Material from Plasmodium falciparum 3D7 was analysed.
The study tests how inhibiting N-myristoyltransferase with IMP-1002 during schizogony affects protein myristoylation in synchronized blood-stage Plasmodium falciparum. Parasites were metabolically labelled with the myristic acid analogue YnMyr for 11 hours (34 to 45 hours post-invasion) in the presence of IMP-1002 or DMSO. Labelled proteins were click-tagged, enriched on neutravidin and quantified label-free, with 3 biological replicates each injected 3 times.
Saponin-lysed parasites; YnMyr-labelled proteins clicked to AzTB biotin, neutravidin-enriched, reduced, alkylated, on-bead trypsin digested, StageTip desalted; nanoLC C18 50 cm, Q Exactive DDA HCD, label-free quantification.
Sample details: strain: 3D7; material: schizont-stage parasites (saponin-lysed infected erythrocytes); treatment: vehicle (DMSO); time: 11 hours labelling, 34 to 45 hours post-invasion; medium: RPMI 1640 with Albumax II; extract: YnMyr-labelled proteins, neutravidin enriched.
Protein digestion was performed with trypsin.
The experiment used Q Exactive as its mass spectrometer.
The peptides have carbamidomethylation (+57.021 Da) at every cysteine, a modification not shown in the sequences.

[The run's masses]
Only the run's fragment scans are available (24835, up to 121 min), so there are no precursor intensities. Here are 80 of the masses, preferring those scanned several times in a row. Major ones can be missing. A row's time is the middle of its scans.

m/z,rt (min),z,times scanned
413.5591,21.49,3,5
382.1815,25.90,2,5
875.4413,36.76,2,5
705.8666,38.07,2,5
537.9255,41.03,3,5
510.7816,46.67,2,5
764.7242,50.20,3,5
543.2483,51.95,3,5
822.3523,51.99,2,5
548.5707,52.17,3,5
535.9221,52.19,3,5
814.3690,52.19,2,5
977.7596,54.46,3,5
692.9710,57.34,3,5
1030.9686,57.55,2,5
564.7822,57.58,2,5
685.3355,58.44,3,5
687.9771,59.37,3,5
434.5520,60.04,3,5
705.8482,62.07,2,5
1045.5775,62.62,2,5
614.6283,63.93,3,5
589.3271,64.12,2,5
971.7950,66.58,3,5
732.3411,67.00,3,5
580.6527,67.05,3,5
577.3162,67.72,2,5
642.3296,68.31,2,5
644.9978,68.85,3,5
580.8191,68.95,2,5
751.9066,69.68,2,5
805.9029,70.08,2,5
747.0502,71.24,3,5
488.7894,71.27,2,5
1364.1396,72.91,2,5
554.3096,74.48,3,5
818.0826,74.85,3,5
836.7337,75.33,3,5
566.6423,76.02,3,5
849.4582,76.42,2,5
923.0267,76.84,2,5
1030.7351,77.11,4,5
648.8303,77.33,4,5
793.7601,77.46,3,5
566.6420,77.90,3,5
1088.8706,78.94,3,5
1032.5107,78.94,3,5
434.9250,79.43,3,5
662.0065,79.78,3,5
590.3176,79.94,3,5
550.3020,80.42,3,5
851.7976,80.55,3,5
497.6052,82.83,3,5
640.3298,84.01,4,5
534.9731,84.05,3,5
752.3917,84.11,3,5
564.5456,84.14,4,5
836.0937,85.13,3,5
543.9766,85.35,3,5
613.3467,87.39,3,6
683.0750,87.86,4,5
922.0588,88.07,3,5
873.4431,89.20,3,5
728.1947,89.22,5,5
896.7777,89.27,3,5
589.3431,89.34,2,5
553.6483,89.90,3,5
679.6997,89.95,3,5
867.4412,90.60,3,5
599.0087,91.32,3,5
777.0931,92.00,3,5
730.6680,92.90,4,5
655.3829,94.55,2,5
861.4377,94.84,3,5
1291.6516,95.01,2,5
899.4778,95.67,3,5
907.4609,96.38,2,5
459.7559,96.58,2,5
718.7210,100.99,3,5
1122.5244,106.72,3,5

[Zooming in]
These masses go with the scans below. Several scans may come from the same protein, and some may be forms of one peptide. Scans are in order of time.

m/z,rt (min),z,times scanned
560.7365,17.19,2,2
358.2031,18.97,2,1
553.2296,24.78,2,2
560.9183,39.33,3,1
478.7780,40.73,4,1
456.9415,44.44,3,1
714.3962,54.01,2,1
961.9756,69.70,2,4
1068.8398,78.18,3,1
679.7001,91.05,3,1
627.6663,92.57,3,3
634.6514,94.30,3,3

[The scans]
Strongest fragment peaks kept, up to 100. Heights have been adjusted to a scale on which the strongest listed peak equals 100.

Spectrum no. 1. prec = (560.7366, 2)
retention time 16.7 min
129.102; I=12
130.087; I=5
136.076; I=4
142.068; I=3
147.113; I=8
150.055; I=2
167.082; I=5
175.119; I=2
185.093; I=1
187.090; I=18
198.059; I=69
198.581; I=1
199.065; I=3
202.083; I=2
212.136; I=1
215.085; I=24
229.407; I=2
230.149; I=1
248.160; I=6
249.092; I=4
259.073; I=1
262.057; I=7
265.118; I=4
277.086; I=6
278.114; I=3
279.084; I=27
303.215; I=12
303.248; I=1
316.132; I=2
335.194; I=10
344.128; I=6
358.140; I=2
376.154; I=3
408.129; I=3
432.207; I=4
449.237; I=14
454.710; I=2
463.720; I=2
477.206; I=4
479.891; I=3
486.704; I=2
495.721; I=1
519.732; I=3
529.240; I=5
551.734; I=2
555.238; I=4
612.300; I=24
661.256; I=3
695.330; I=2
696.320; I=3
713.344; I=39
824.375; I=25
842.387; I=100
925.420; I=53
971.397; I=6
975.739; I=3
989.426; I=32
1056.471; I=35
Candidates:
1. MM[+15.9949]ETYNSTK (prob. 98%)
Source protein: Acyl-CoA synthetase (PF3D7_0731600, Q8I6Z1)
Peak identities:
y1: 147.113
y2: 248.160
y3: 335.194
y4: 449.237
y5: 612.300
y6: 713.344
y7: 842.387
y8: 989.426
b2: 279.084
b3: 408.129
y1-H2O: 129.102
y1-NH3: 130.087
y2-H2O: 230.149
y4-NH3: 432.207
y6-H2O: 695.330
y6-NH3: 696.320
y7-H2O: 824.375
y8-NH3^2: 486.704
b2-CH4SO: 215.085
b3-CH4SO: 344.128
p-H2O^2: 551.734
NS internal: 202.083
M[+15.9949]E-CO internal: 249.092
M[+15.9949]E-H2O internal: 259.073
TY internal: 265.118
M[+15.9949]E internal: 277.086
YN internal: 278.114
imm(Y): 136.076

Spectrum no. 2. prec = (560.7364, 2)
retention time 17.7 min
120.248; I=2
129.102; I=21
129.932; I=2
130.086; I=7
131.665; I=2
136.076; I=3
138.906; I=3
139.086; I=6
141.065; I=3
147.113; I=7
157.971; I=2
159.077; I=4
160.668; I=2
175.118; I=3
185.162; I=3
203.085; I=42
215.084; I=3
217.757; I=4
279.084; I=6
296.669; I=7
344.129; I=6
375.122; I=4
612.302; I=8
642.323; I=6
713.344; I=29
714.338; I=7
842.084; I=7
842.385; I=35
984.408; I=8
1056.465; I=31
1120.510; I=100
The same precursor as scan 1. A modification may sit on another residue here, which would move the fragments between the two sites. Recurring here: that scan's b2, y1, y5, y6 and y7.
Candidates:
1. M[+15.9949]METYNSTK (prob. 60%)
2. MM[+15.9949]ETYNSTK (prob. 40%)
Source protein: Acyl-CoA synthetase (PF3D7_0731600, Q8I6Z1)
Peak identities for the leading candidate:
y1: 147.113
y5: 612.302
y6: 713.344
y7: 842.385
b2: 279.084
y1-H2O: 129.102
y1-NH3: 130.086
b2-CH4SO: 215.084
b3-CH4SO: 344.129
imm(Y): 136.076

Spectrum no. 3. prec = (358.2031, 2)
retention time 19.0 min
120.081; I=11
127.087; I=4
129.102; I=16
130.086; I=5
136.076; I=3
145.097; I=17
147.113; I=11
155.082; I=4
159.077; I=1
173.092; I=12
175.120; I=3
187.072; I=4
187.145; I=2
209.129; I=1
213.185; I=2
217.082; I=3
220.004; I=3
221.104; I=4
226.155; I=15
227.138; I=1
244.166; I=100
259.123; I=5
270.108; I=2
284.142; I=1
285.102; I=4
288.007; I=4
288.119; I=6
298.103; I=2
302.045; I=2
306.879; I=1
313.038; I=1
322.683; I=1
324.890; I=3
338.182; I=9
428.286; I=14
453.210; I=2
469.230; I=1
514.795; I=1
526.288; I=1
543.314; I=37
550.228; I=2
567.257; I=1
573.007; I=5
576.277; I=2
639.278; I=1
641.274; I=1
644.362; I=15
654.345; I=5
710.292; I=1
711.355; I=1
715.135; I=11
Candidates:
1. ATDALPK (prob. 99%)
Source protein: Acyl-CoA synthetase (PF3D7_0731600, Q8I6Z1)
Peak identities:
y1: 147.113
y2: 244.166
y4: 428.286
y5: 543.314
y6: 644.362
y6^2: 322.683
b2: 173.092
b3: 288.119
y1-H2O: 129.102
y1-NH3: 130.086
y2-H2O: 226.155
y2-NH3: 227.138
y5-NH3: 526.288
b2-H2O: 155.082
b3-H2O: 270.108
a2: 145.097
DA-CO internal: 159.077
DA internal: 187.072
TD internal: 217.082

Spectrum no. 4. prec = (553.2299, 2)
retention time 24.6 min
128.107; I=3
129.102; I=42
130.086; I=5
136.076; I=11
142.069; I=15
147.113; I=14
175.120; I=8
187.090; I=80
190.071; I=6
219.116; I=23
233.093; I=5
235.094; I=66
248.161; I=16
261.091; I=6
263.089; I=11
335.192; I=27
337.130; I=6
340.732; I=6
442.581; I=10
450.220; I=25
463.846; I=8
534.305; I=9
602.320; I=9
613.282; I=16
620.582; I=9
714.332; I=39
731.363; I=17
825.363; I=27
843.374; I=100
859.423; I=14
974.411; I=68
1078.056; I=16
Relative to scan 1, this peptide measures about 15.01 Da lighter. Recurring here: scan 1's y1, y2 and y3. Moved by the same mass: that scan's y8 to 974.411.
Candidates:
1. MMETYN[+0.9840]STK (prob. 99%)
Source protein: Acyl-CoA synthetase (PF3D7_0731600, Q8I6Z1)
Peak identities:
y1: 147.113
y2: 248.161
y3: 335.192
y4: 450.220
y5: 613.282
y6: 714.332
y7: 843.374
y8: 974.411
b2: 263.089
y1-H2O: 129.102
y1-NH3: 130.086
y7-H2O: 825.363
a2: 235.094
ME-CO internal: 233.093
ME internal: 261.091
imm(Y): 136.076

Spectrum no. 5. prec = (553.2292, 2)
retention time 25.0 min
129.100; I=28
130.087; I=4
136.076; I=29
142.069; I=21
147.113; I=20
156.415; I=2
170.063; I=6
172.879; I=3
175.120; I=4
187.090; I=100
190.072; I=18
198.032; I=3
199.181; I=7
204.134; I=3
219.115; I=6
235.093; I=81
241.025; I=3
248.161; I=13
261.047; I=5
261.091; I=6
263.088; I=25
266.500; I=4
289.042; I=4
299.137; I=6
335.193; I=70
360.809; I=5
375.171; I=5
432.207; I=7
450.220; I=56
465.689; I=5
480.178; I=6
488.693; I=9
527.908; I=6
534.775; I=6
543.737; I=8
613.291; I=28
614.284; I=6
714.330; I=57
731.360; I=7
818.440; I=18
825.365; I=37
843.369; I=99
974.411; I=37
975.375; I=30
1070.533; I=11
Same precursor as scan 4 and at about the same time. Recurring here: scan 4's b2, y1, y2, y3, y4, y6, y7 and y8.
Candidates:
1. MMETYN[+0.9840]STK (prob. 99%)
Source protein: Acyl-CoA synthetase (PF3D7_0731600, Q8I6Z1)
Peak identities:
y1: 147.113
y2: 248.161
y3: 335.193
y4: 450.220
y6: 714.330
y7: 843.369
y8: 974.411
b2: 263.088
y1-NH3: 130.087
y4-H2O: 432.207
y7-H2O: 825.365
a2: 235.093
ME internal: 261.091
imm(Y): 136.076

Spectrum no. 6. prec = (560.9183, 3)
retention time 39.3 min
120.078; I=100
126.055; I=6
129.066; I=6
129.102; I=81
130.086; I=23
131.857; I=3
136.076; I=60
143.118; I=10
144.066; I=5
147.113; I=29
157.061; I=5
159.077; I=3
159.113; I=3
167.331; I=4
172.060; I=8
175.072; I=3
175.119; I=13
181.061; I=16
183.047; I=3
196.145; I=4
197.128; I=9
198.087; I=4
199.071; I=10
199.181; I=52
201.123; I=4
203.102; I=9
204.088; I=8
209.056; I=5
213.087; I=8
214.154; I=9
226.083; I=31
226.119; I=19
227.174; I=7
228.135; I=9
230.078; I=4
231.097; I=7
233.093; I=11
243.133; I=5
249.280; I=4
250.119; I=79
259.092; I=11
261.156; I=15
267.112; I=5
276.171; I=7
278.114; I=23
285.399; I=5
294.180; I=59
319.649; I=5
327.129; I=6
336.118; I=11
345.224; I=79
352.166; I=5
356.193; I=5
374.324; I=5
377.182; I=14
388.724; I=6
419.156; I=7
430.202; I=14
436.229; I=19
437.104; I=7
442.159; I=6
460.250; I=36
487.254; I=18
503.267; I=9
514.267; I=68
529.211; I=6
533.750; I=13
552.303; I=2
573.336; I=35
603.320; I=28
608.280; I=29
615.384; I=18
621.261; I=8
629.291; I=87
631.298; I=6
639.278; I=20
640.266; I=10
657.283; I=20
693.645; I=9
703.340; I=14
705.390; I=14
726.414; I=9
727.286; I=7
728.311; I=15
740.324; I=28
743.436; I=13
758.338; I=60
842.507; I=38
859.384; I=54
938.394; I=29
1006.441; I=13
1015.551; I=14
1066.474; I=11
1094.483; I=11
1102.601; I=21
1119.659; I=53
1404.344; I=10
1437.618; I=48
Candidates:
1. ENTDKSFTEDGYFK (prob. 99%)
Source protein: Acyl-CoA synthetase (PF3D7_0731600, Q8I6Z1)
Peak identities:
y1: 147.113
y2: 294.180
y4: 514.267
y5: 629.291
y6: 758.338
y7: 859.384
y7^2: 430.202
y8: 1006.441
y1-H2O: 129.102
y1-NH3: 130.086
y2-H2O: 276.171
y6-H2O: 740.324
b2-H2O: 226.083
b3-H2O: 327.129
b4-H2O: 442.159
b6-H2O: 657.283
DGY internal: 336.118
imm(F): 120.078
imm(Y): 136.076

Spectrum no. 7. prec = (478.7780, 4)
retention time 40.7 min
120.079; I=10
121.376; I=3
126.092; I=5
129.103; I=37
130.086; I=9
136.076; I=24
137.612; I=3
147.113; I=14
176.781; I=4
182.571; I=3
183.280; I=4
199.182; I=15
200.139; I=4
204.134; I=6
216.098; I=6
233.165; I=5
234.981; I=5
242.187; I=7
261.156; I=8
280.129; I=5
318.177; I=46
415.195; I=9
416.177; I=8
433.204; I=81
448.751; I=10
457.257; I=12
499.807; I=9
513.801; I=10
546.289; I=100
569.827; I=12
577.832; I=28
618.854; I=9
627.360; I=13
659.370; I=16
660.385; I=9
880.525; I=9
Candidates:
1. IKDKVNTNLQVILN[+0.9840]GGGK (prob. 99%)
Source protein: Acyl-CoA synthetase (PF3D7_0731600, Q8I6Z1)
Peak identities:
y1: 147.113
y2: 204.134
y3: 261.156
y4: 318.177
y5: 433.204
y6: 546.289
y7: 659.370
b2: 242.187
b8^2: 457.257
b9^2: 513.801
b10^2: 577.832
b11^2: 627.360
y1-H2O: 129.103
y1-NH3: 130.086
y5-NH3: 416.177
b8-NH3^2: 448.751
b11-NH3^2: 618.854
NT internal: 216.098

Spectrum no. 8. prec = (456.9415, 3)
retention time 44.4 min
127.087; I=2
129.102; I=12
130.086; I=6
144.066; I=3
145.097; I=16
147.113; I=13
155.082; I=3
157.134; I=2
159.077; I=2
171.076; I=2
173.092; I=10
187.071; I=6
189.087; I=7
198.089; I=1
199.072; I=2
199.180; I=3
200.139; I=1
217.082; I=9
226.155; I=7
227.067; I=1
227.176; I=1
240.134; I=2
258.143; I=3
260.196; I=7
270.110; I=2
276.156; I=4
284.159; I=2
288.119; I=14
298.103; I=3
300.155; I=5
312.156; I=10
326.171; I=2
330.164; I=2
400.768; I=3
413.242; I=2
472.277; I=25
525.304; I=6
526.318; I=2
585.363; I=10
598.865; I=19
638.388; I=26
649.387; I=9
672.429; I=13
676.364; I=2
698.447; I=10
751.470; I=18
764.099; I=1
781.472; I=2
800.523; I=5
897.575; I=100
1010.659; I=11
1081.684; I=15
Compared with scan 3, this peptide measures about 653.41 Da heavier. The peaks in common include that scan's b2, b3 and y1. Shifted by that mass, divided by the ion's charge: scan 3's y2 to 897.575 (y8 here), y6^2 to 649.387 (y12^2 here).
Candidates:
1. ATDALPKGELLIK (prob. 99%)
Source protein: Acyl-CoA synthetase (PF3D7_0731600, Q8I6Z1)
Peak identities:
y1: 147.113
y2: 260.196
y6: 672.429
y7: 800.523
y7^2: 400.768
y8: 897.575
y9: 1010.659
y11^2: 598.865
y12^2: 649.387
b2: 173.092
b3: 288.119
y1-H2O: 129.102
y1-NH3: 130.086
b2-H2O: 155.082
b3-H2O: 270.110
a2: 145.097
DA-CO internal: 159.077
DA internal: 187.071
LL-CO internal: 199.180
PK internal: 226.155
LL internal: 227.176
DAL internal: 300.155
GELL internal: 413.242
PKGEL internal: 525.304
PKGELL internal: 638.388
Further peaks fit a co-eluting peptide: DTLIPVEK/2 at m/z 457.76, with b2 217.082, y2 276.156, b3 330.164, y4 472.277, y5 585.363, y6 698.447

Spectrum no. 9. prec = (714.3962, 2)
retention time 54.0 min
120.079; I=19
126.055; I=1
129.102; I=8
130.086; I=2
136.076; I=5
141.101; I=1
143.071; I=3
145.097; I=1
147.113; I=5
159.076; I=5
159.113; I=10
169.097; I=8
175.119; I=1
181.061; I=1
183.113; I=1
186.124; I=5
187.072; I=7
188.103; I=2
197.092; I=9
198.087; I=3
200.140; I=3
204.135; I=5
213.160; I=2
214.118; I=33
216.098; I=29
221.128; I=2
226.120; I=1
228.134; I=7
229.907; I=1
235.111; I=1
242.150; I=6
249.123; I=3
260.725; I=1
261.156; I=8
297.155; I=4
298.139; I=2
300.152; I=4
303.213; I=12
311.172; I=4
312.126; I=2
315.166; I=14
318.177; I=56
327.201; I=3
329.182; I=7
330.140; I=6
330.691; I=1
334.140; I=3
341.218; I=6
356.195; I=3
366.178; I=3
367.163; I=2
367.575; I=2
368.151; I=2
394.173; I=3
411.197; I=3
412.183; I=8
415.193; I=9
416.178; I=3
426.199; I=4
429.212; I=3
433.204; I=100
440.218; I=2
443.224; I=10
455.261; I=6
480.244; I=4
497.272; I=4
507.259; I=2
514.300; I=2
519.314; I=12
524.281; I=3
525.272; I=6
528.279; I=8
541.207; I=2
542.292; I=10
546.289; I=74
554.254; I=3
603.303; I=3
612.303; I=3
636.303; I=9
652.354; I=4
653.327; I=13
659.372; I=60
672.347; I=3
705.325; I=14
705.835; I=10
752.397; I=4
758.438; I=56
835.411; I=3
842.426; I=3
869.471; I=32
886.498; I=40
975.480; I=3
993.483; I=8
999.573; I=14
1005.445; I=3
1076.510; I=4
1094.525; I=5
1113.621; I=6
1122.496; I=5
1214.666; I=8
Relative to scan 7, the neutral mass is about 484.31 Da lighter. The peaks in common include that scan's y1, y2, y3, y4, y5, y6 and y7.
Candidates:
1. VNTNLQVILN[+0.9840]GGGK (prob. 99%)
Source protein: Acyl-CoA synthetase (PF3D7_0731600, Q8I6Z1)
Peak identities:
y1: 147.113
y2: 204.135
y3: 261.156
y4: 318.177
y5: 433.204
y6: 546.289
y7: 659.372
y8: 758.438
y9: 886.498
y10: 999.573
y11: 1113.621
y12: 1214.666
b2: 214.118
b3: 315.166
b4: 429.212
b5: 542.292
y1-H2O: 129.102
y1-NH3: 130.086
y5-NH3: 416.178
y9-NH3: 869.471
b2-NH3: 197.092
b3-H2O: 297.155
b3-NH3: 298.139
b4-H2O: 411.197
b4-NH3: 412.183
b5-H2O: 524.281
b5-NH3: 525.272
b6-NH3: 653.327
b7-NH3: 752.397
a2: 186.124
a5: 514.300
NT-CO internal: 188.103
NT-H2O internal: 198.087
NL-CO internal: 200.140
VI internal: 213.160
NT internal: 216.098
NL internal: 228.134
LQ internal: 242.150
TNL-H2O internal: 311.172
TNL internal: 329.182
NTN internal: 330.140
LQV internal: 341.218
NLQ internal: 356.195
NTNL internal: 443.224
NLQV internal: 455.261

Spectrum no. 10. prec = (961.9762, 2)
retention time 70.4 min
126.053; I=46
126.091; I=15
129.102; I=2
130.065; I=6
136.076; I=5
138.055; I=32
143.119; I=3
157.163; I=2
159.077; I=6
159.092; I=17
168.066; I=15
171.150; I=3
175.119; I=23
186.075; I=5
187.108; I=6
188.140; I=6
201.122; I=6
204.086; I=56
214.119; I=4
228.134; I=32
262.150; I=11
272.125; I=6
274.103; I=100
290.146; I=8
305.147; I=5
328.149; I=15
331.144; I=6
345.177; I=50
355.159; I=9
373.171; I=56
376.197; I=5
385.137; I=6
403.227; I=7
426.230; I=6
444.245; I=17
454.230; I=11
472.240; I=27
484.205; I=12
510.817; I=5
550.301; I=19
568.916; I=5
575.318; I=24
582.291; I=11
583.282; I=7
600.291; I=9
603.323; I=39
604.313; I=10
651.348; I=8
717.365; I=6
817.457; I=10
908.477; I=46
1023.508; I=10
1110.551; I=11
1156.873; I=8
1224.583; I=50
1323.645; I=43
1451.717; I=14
Candidates:
1. TGDVVQVNSDGSLTFLDR (prob. 99%)
Source protein: Acyl-CoA synthetase (PF3D7_0731600, Q8I6Z1)
Peak identities:
y1: 175.119
y2: 290.146
y3: 403.227
y4: 550.301
y5: 651.348
y8: 908.477
y9: 1023.508
y10: 1110.551
y11: 1224.583
y12: 1323.645
y13: 1451.717
b2: 159.077
b3: 274.103
b4: 373.171
b5: 472.240
b6: 600.291
y13-H2O^2: 717.365
b4-H2O: 355.159
b5-H2O: 454.230
b6-H2O: 582.291
b6-NH3: 583.282
a4: 345.177
a5: 444.245
SL internal: 201.122
VN internal: 214.119
VQ internal: 228.134
GDV internal: 272.125

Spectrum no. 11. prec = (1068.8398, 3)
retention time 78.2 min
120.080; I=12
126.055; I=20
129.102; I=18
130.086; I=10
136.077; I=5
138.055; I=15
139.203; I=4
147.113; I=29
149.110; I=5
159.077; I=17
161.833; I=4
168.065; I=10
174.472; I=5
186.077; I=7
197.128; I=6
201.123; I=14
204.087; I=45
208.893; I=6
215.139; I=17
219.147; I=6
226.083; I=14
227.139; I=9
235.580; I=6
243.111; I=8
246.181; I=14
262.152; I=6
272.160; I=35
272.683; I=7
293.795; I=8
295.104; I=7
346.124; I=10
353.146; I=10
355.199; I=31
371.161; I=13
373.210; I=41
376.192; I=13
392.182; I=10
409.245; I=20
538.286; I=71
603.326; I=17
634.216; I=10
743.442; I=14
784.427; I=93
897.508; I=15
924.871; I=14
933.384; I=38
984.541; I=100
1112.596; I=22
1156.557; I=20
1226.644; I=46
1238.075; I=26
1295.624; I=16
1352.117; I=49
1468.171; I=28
Candidates:
1. TGITEDNYNDRLNDEDINQSIFVEYVK (prob. 99%)
Source protein: Acyl-CoA synthetase (PF3D7_0731600, Q8I6Z1)
Peak identities:
y1: 147.113
y2: 246.181
y3: 409.245
y4: 538.286
y6: 784.427
y7: 897.508
y8: 984.541
y9: 1112.596
y10: 1226.644
b2: 159.077
b3: 272.160
b4: 373.210
y1-H2O: 129.102
y1-NH3: 130.086
b4-H2O: 355.199
b16-NH3^2: 924.871
IT-H2O internal: 197.128
SI internal: 201.123
IT internal: 215.139
NQ internal: 243.111
TED internal: 346.124
VEY internal: 392.182
imm(F): 120.080
imm(Y): 136.077

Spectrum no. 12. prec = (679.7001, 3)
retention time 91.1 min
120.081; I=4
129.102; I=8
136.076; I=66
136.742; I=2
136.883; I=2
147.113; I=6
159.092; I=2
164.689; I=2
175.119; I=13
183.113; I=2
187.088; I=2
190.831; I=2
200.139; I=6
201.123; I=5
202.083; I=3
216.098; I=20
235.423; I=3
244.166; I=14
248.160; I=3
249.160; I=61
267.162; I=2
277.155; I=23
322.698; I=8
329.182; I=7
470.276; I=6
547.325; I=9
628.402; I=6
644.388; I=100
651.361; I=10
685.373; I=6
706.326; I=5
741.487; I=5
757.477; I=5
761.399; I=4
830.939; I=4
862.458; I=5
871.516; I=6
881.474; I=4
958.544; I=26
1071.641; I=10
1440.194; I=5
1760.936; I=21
Candidates:
1. IYTNIMTEISNLPPFKR (prob. 99%)
Source protein: Acyl-CoA synthetase (PF3D7_0731600, Q8I6Z1)
Peak identities:
y1: 175.119
y5: 644.388
y5^2: 322.698
y6: 757.477
y7: 871.516
y8: 958.544
y9: 1071.641
y11^2: 651.361
y15: 1760.936
b2: 277.155
a2: 249.160
IS-H2O internal: 183.113
IS internal: 201.123
SN internal: 202.083
TN internal: 216.098
TNI internal: 329.182
PPFK internal: 470.276
imm(F): 120.081
imm(Y): 136.076

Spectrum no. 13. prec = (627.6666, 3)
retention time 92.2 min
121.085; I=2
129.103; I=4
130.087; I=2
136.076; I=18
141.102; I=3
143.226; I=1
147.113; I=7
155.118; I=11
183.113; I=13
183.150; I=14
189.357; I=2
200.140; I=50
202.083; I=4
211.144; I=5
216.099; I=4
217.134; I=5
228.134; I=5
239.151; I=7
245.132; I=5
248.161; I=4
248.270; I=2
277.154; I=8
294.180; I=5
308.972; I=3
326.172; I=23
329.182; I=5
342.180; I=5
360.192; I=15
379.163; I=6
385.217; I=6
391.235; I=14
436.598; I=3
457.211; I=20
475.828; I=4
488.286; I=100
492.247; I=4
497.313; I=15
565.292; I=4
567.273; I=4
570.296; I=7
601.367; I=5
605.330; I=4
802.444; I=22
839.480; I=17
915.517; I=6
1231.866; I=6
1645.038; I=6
Against scan 12, this peptide measures about 156.10 Da lighter. The peaks in common include that scan's b2. Moved by the same mass: that scan's y5 to 488.286 (y4 here), y6 to 601.367 (y5 here), y8 to 802.444 (y7 here).
Candidates:
1. IYTNIMTEISNLPPFK (prob. 99%)
Source protein: Acyl-CoA synthetase (PF3D7_0731600, Q8I6Z1)
Peak identities:
y1: 147.113
y2: 294.180
y3: 391.235
y4: 488.286
y5: 601.367
y7: 802.444
y8: 915.517
b2: 277.154
b4: 492.247
b5: 605.330
y1-H2O: 129.103
y1-NH3: 130.087
b3-H2O: 360.192
LP-CO internal: 183.150
NI-CO internal: 200.140
SN internal: 202.083
LP internal: 211.144
TN internal: 216.099
IM-CO internal: 217.134
NI internal: 228.134
IM internal: 245.132
TNI internal: 329.182
PPF internal: 342.180
YTN internal: 379.163
imm(Y): 136.076

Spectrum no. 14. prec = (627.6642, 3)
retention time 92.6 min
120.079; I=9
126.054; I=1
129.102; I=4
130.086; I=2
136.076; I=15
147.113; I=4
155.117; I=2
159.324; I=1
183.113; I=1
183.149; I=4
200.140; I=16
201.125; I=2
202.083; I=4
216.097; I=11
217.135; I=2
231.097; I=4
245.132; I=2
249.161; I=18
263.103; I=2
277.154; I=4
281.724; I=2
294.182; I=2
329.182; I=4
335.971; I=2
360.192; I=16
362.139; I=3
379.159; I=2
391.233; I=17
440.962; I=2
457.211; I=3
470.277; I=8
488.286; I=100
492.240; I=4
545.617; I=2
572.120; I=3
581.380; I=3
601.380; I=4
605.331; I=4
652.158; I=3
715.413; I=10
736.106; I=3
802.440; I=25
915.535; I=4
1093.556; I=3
Same precursor as scan 13 and at about the same time. The peaks in common include that scan's b5, y1, y2, y3, y4, y5, y7 and y8.
Candidates:
1. IYTNIMTEISNLPPFK (prob. 99%)
Source protein: Acyl-CoA synthetase (PF3D7_0731600, Q8I6Z1)
Peak identities:
y1: 147.113
y2: 294.182
y3: 391.233
y4: 488.286
y5: 601.380
y6: 715.413
y7: 802.440
y8: 915.535
b2: 277.154
b4: 492.240
b5: 605.331
y1-H2O: 129.102
y1-NH3: 130.086
y4-H2O: 470.277
b3-H2O: 360.192
a2: 249.161
SN internal: 202.083
TN internal: 216.097
IM-CO internal: 217.135
TE internal: 231.097
IM internal: 245.132
TNI internal: 329.182
MTE internal: 362.139
YTN internal: 379.159
imm(F): 120.079
imm(Y): 136.076

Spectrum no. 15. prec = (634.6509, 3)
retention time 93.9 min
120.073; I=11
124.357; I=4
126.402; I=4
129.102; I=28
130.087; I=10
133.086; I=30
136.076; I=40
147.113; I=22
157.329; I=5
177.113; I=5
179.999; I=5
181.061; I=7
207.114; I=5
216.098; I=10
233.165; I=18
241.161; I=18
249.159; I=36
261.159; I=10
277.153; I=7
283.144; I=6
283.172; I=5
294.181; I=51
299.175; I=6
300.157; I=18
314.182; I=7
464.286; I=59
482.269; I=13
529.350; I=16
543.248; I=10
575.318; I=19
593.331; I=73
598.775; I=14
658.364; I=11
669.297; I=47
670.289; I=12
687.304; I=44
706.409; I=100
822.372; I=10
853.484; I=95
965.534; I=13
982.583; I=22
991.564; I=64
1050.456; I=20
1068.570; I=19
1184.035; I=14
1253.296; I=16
Candidates:
1. KANNN[+0.9840]GSFSQFLEGLFK (prob. 80%)
2. KANN[+0.9840]NGSFSQFLEGLFK (prob. 15%)
Source protein: Acyl-CoA synthetase (PF3D7_0731600, Q8I6Z1)
Peak identities for the leading candidate:
y1: 147.113
y2: 294.181
y4: 464.286
y5: 593.331
y6: 706.409
y7: 853.484
y9: 1068.570
b3: 314.182
b5: 543.248
b7: 687.304
b11^2: 598.775
y1-H2O: 129.102
y1-NH3: 130.087
y2-NH3: 277.153
y5-H2O: 575.318
y8-H2O^2: 482.269
b7-H2O: 669.297
b7-NH3: 670.289
SQ internal: 216.098
FL-CO internal: 233.165
FL internal: 261.159
LEG internal: 300.157

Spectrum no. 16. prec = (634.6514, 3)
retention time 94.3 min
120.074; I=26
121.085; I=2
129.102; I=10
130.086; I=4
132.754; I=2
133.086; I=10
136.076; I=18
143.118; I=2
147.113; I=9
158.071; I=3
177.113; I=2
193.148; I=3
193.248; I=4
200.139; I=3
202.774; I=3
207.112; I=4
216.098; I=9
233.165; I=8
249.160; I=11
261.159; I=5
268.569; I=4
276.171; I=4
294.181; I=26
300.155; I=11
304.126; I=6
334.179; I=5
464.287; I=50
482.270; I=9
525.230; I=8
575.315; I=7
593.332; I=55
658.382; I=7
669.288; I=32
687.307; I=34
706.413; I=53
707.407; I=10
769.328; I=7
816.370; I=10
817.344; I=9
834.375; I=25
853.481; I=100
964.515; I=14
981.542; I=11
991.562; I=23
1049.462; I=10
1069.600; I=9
Candidates:
1. KANNN[+0.9840]GSFSQFLEGLFK (prob. 70%)
2. KANN[+0.9840]NGSFSQFLEGLFK (prob. 15%)
3. KAN[+0.9840]NNGSFSQFLEGLFK (prob. 15%)
Source protein: Acyl-CoA synthetase (PF3D7_0731600, Q8I6Z1)
Peak identities for the leading candidate:
y1: 147.113
y2: 294.181
y4: 464.287
y5: 593.332
y6: 706.413
y7: 853.481
y8: 981.542
b2: 200.139
b7: 687.307
b8: 834.375
b10: 1049.462
y1-H2O: 129.102
y1-NH3: 130.086
y2-H2O: 276.171
y5-H2O: 575.315
y8-NH3: 964.515
y8-H2O^2: 482.270
b8-H2O: 816.370
b8-NH3: 817.344
SQ internal: 216.098
FL-CO internal: 233.165
FL internal: 261.159
LEG internal: 300.155

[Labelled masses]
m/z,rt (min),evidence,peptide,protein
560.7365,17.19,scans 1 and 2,MM[+15.9949]ETYNSTK,Acyl-CoA synthetase (Q8I6Z1)
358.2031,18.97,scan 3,ATDALPK,Acyl-CoA synthetase (Q8I6Z1)
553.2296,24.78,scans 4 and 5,MMETYN[+0.9840]STK,Acyl-CoA synthetase (Q8I6Z1)
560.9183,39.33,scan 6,ENTDKSFTEDGYFK,Acyl-CoA synthetase (Q8I6Z1)
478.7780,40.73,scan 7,IKDKVNTNLQVILN[+0.9840]GGGK,Acyl-CoA synthetase (Q8I6Z1)
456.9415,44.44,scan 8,ATDALPKGELLIK,Acyl-CoA synthetase (Q8I6Z1)
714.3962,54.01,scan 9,VNTNLQVILN[+0.9840]GGGK,Acyl-CoA synthetase (Q8I6Z1)
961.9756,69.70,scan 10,TGDVVQVNSDGSLTFLDR,Acyl-CoA synthetase (Q8I6Z1)
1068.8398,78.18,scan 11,TGITEDNYNDRLNDEDINQSIFVEYVK,Acyl-CoA synthetase (Q8I6Z1)
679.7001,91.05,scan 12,IYTNIMTEISNLPPFKR,Acyl-CoA synthetase (Q8I6Z1)
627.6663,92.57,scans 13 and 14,IYTNIMTEISNLPPFK,Acyl-CoA synthetase (Q8I6Z1)
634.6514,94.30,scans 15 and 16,KANNN[+0.9840]GSFSQFLEGLFK (site uncertain),Acyl-CoA synthetase (Q8I6Z1)

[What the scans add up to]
- Scans 1, 2, 3, 4, 5, 6, 7, 8, 9, 10, 11, 12, 13, 14, 15 and 16: 11 peptides of Acyl-CoA synthetase (PF3D7_0731600, Q8I6Z1). These scans cover residues 391-407, 418-434, 439-456, 519-531, 544-575, 641-667 and 670-678 of its 811 residues.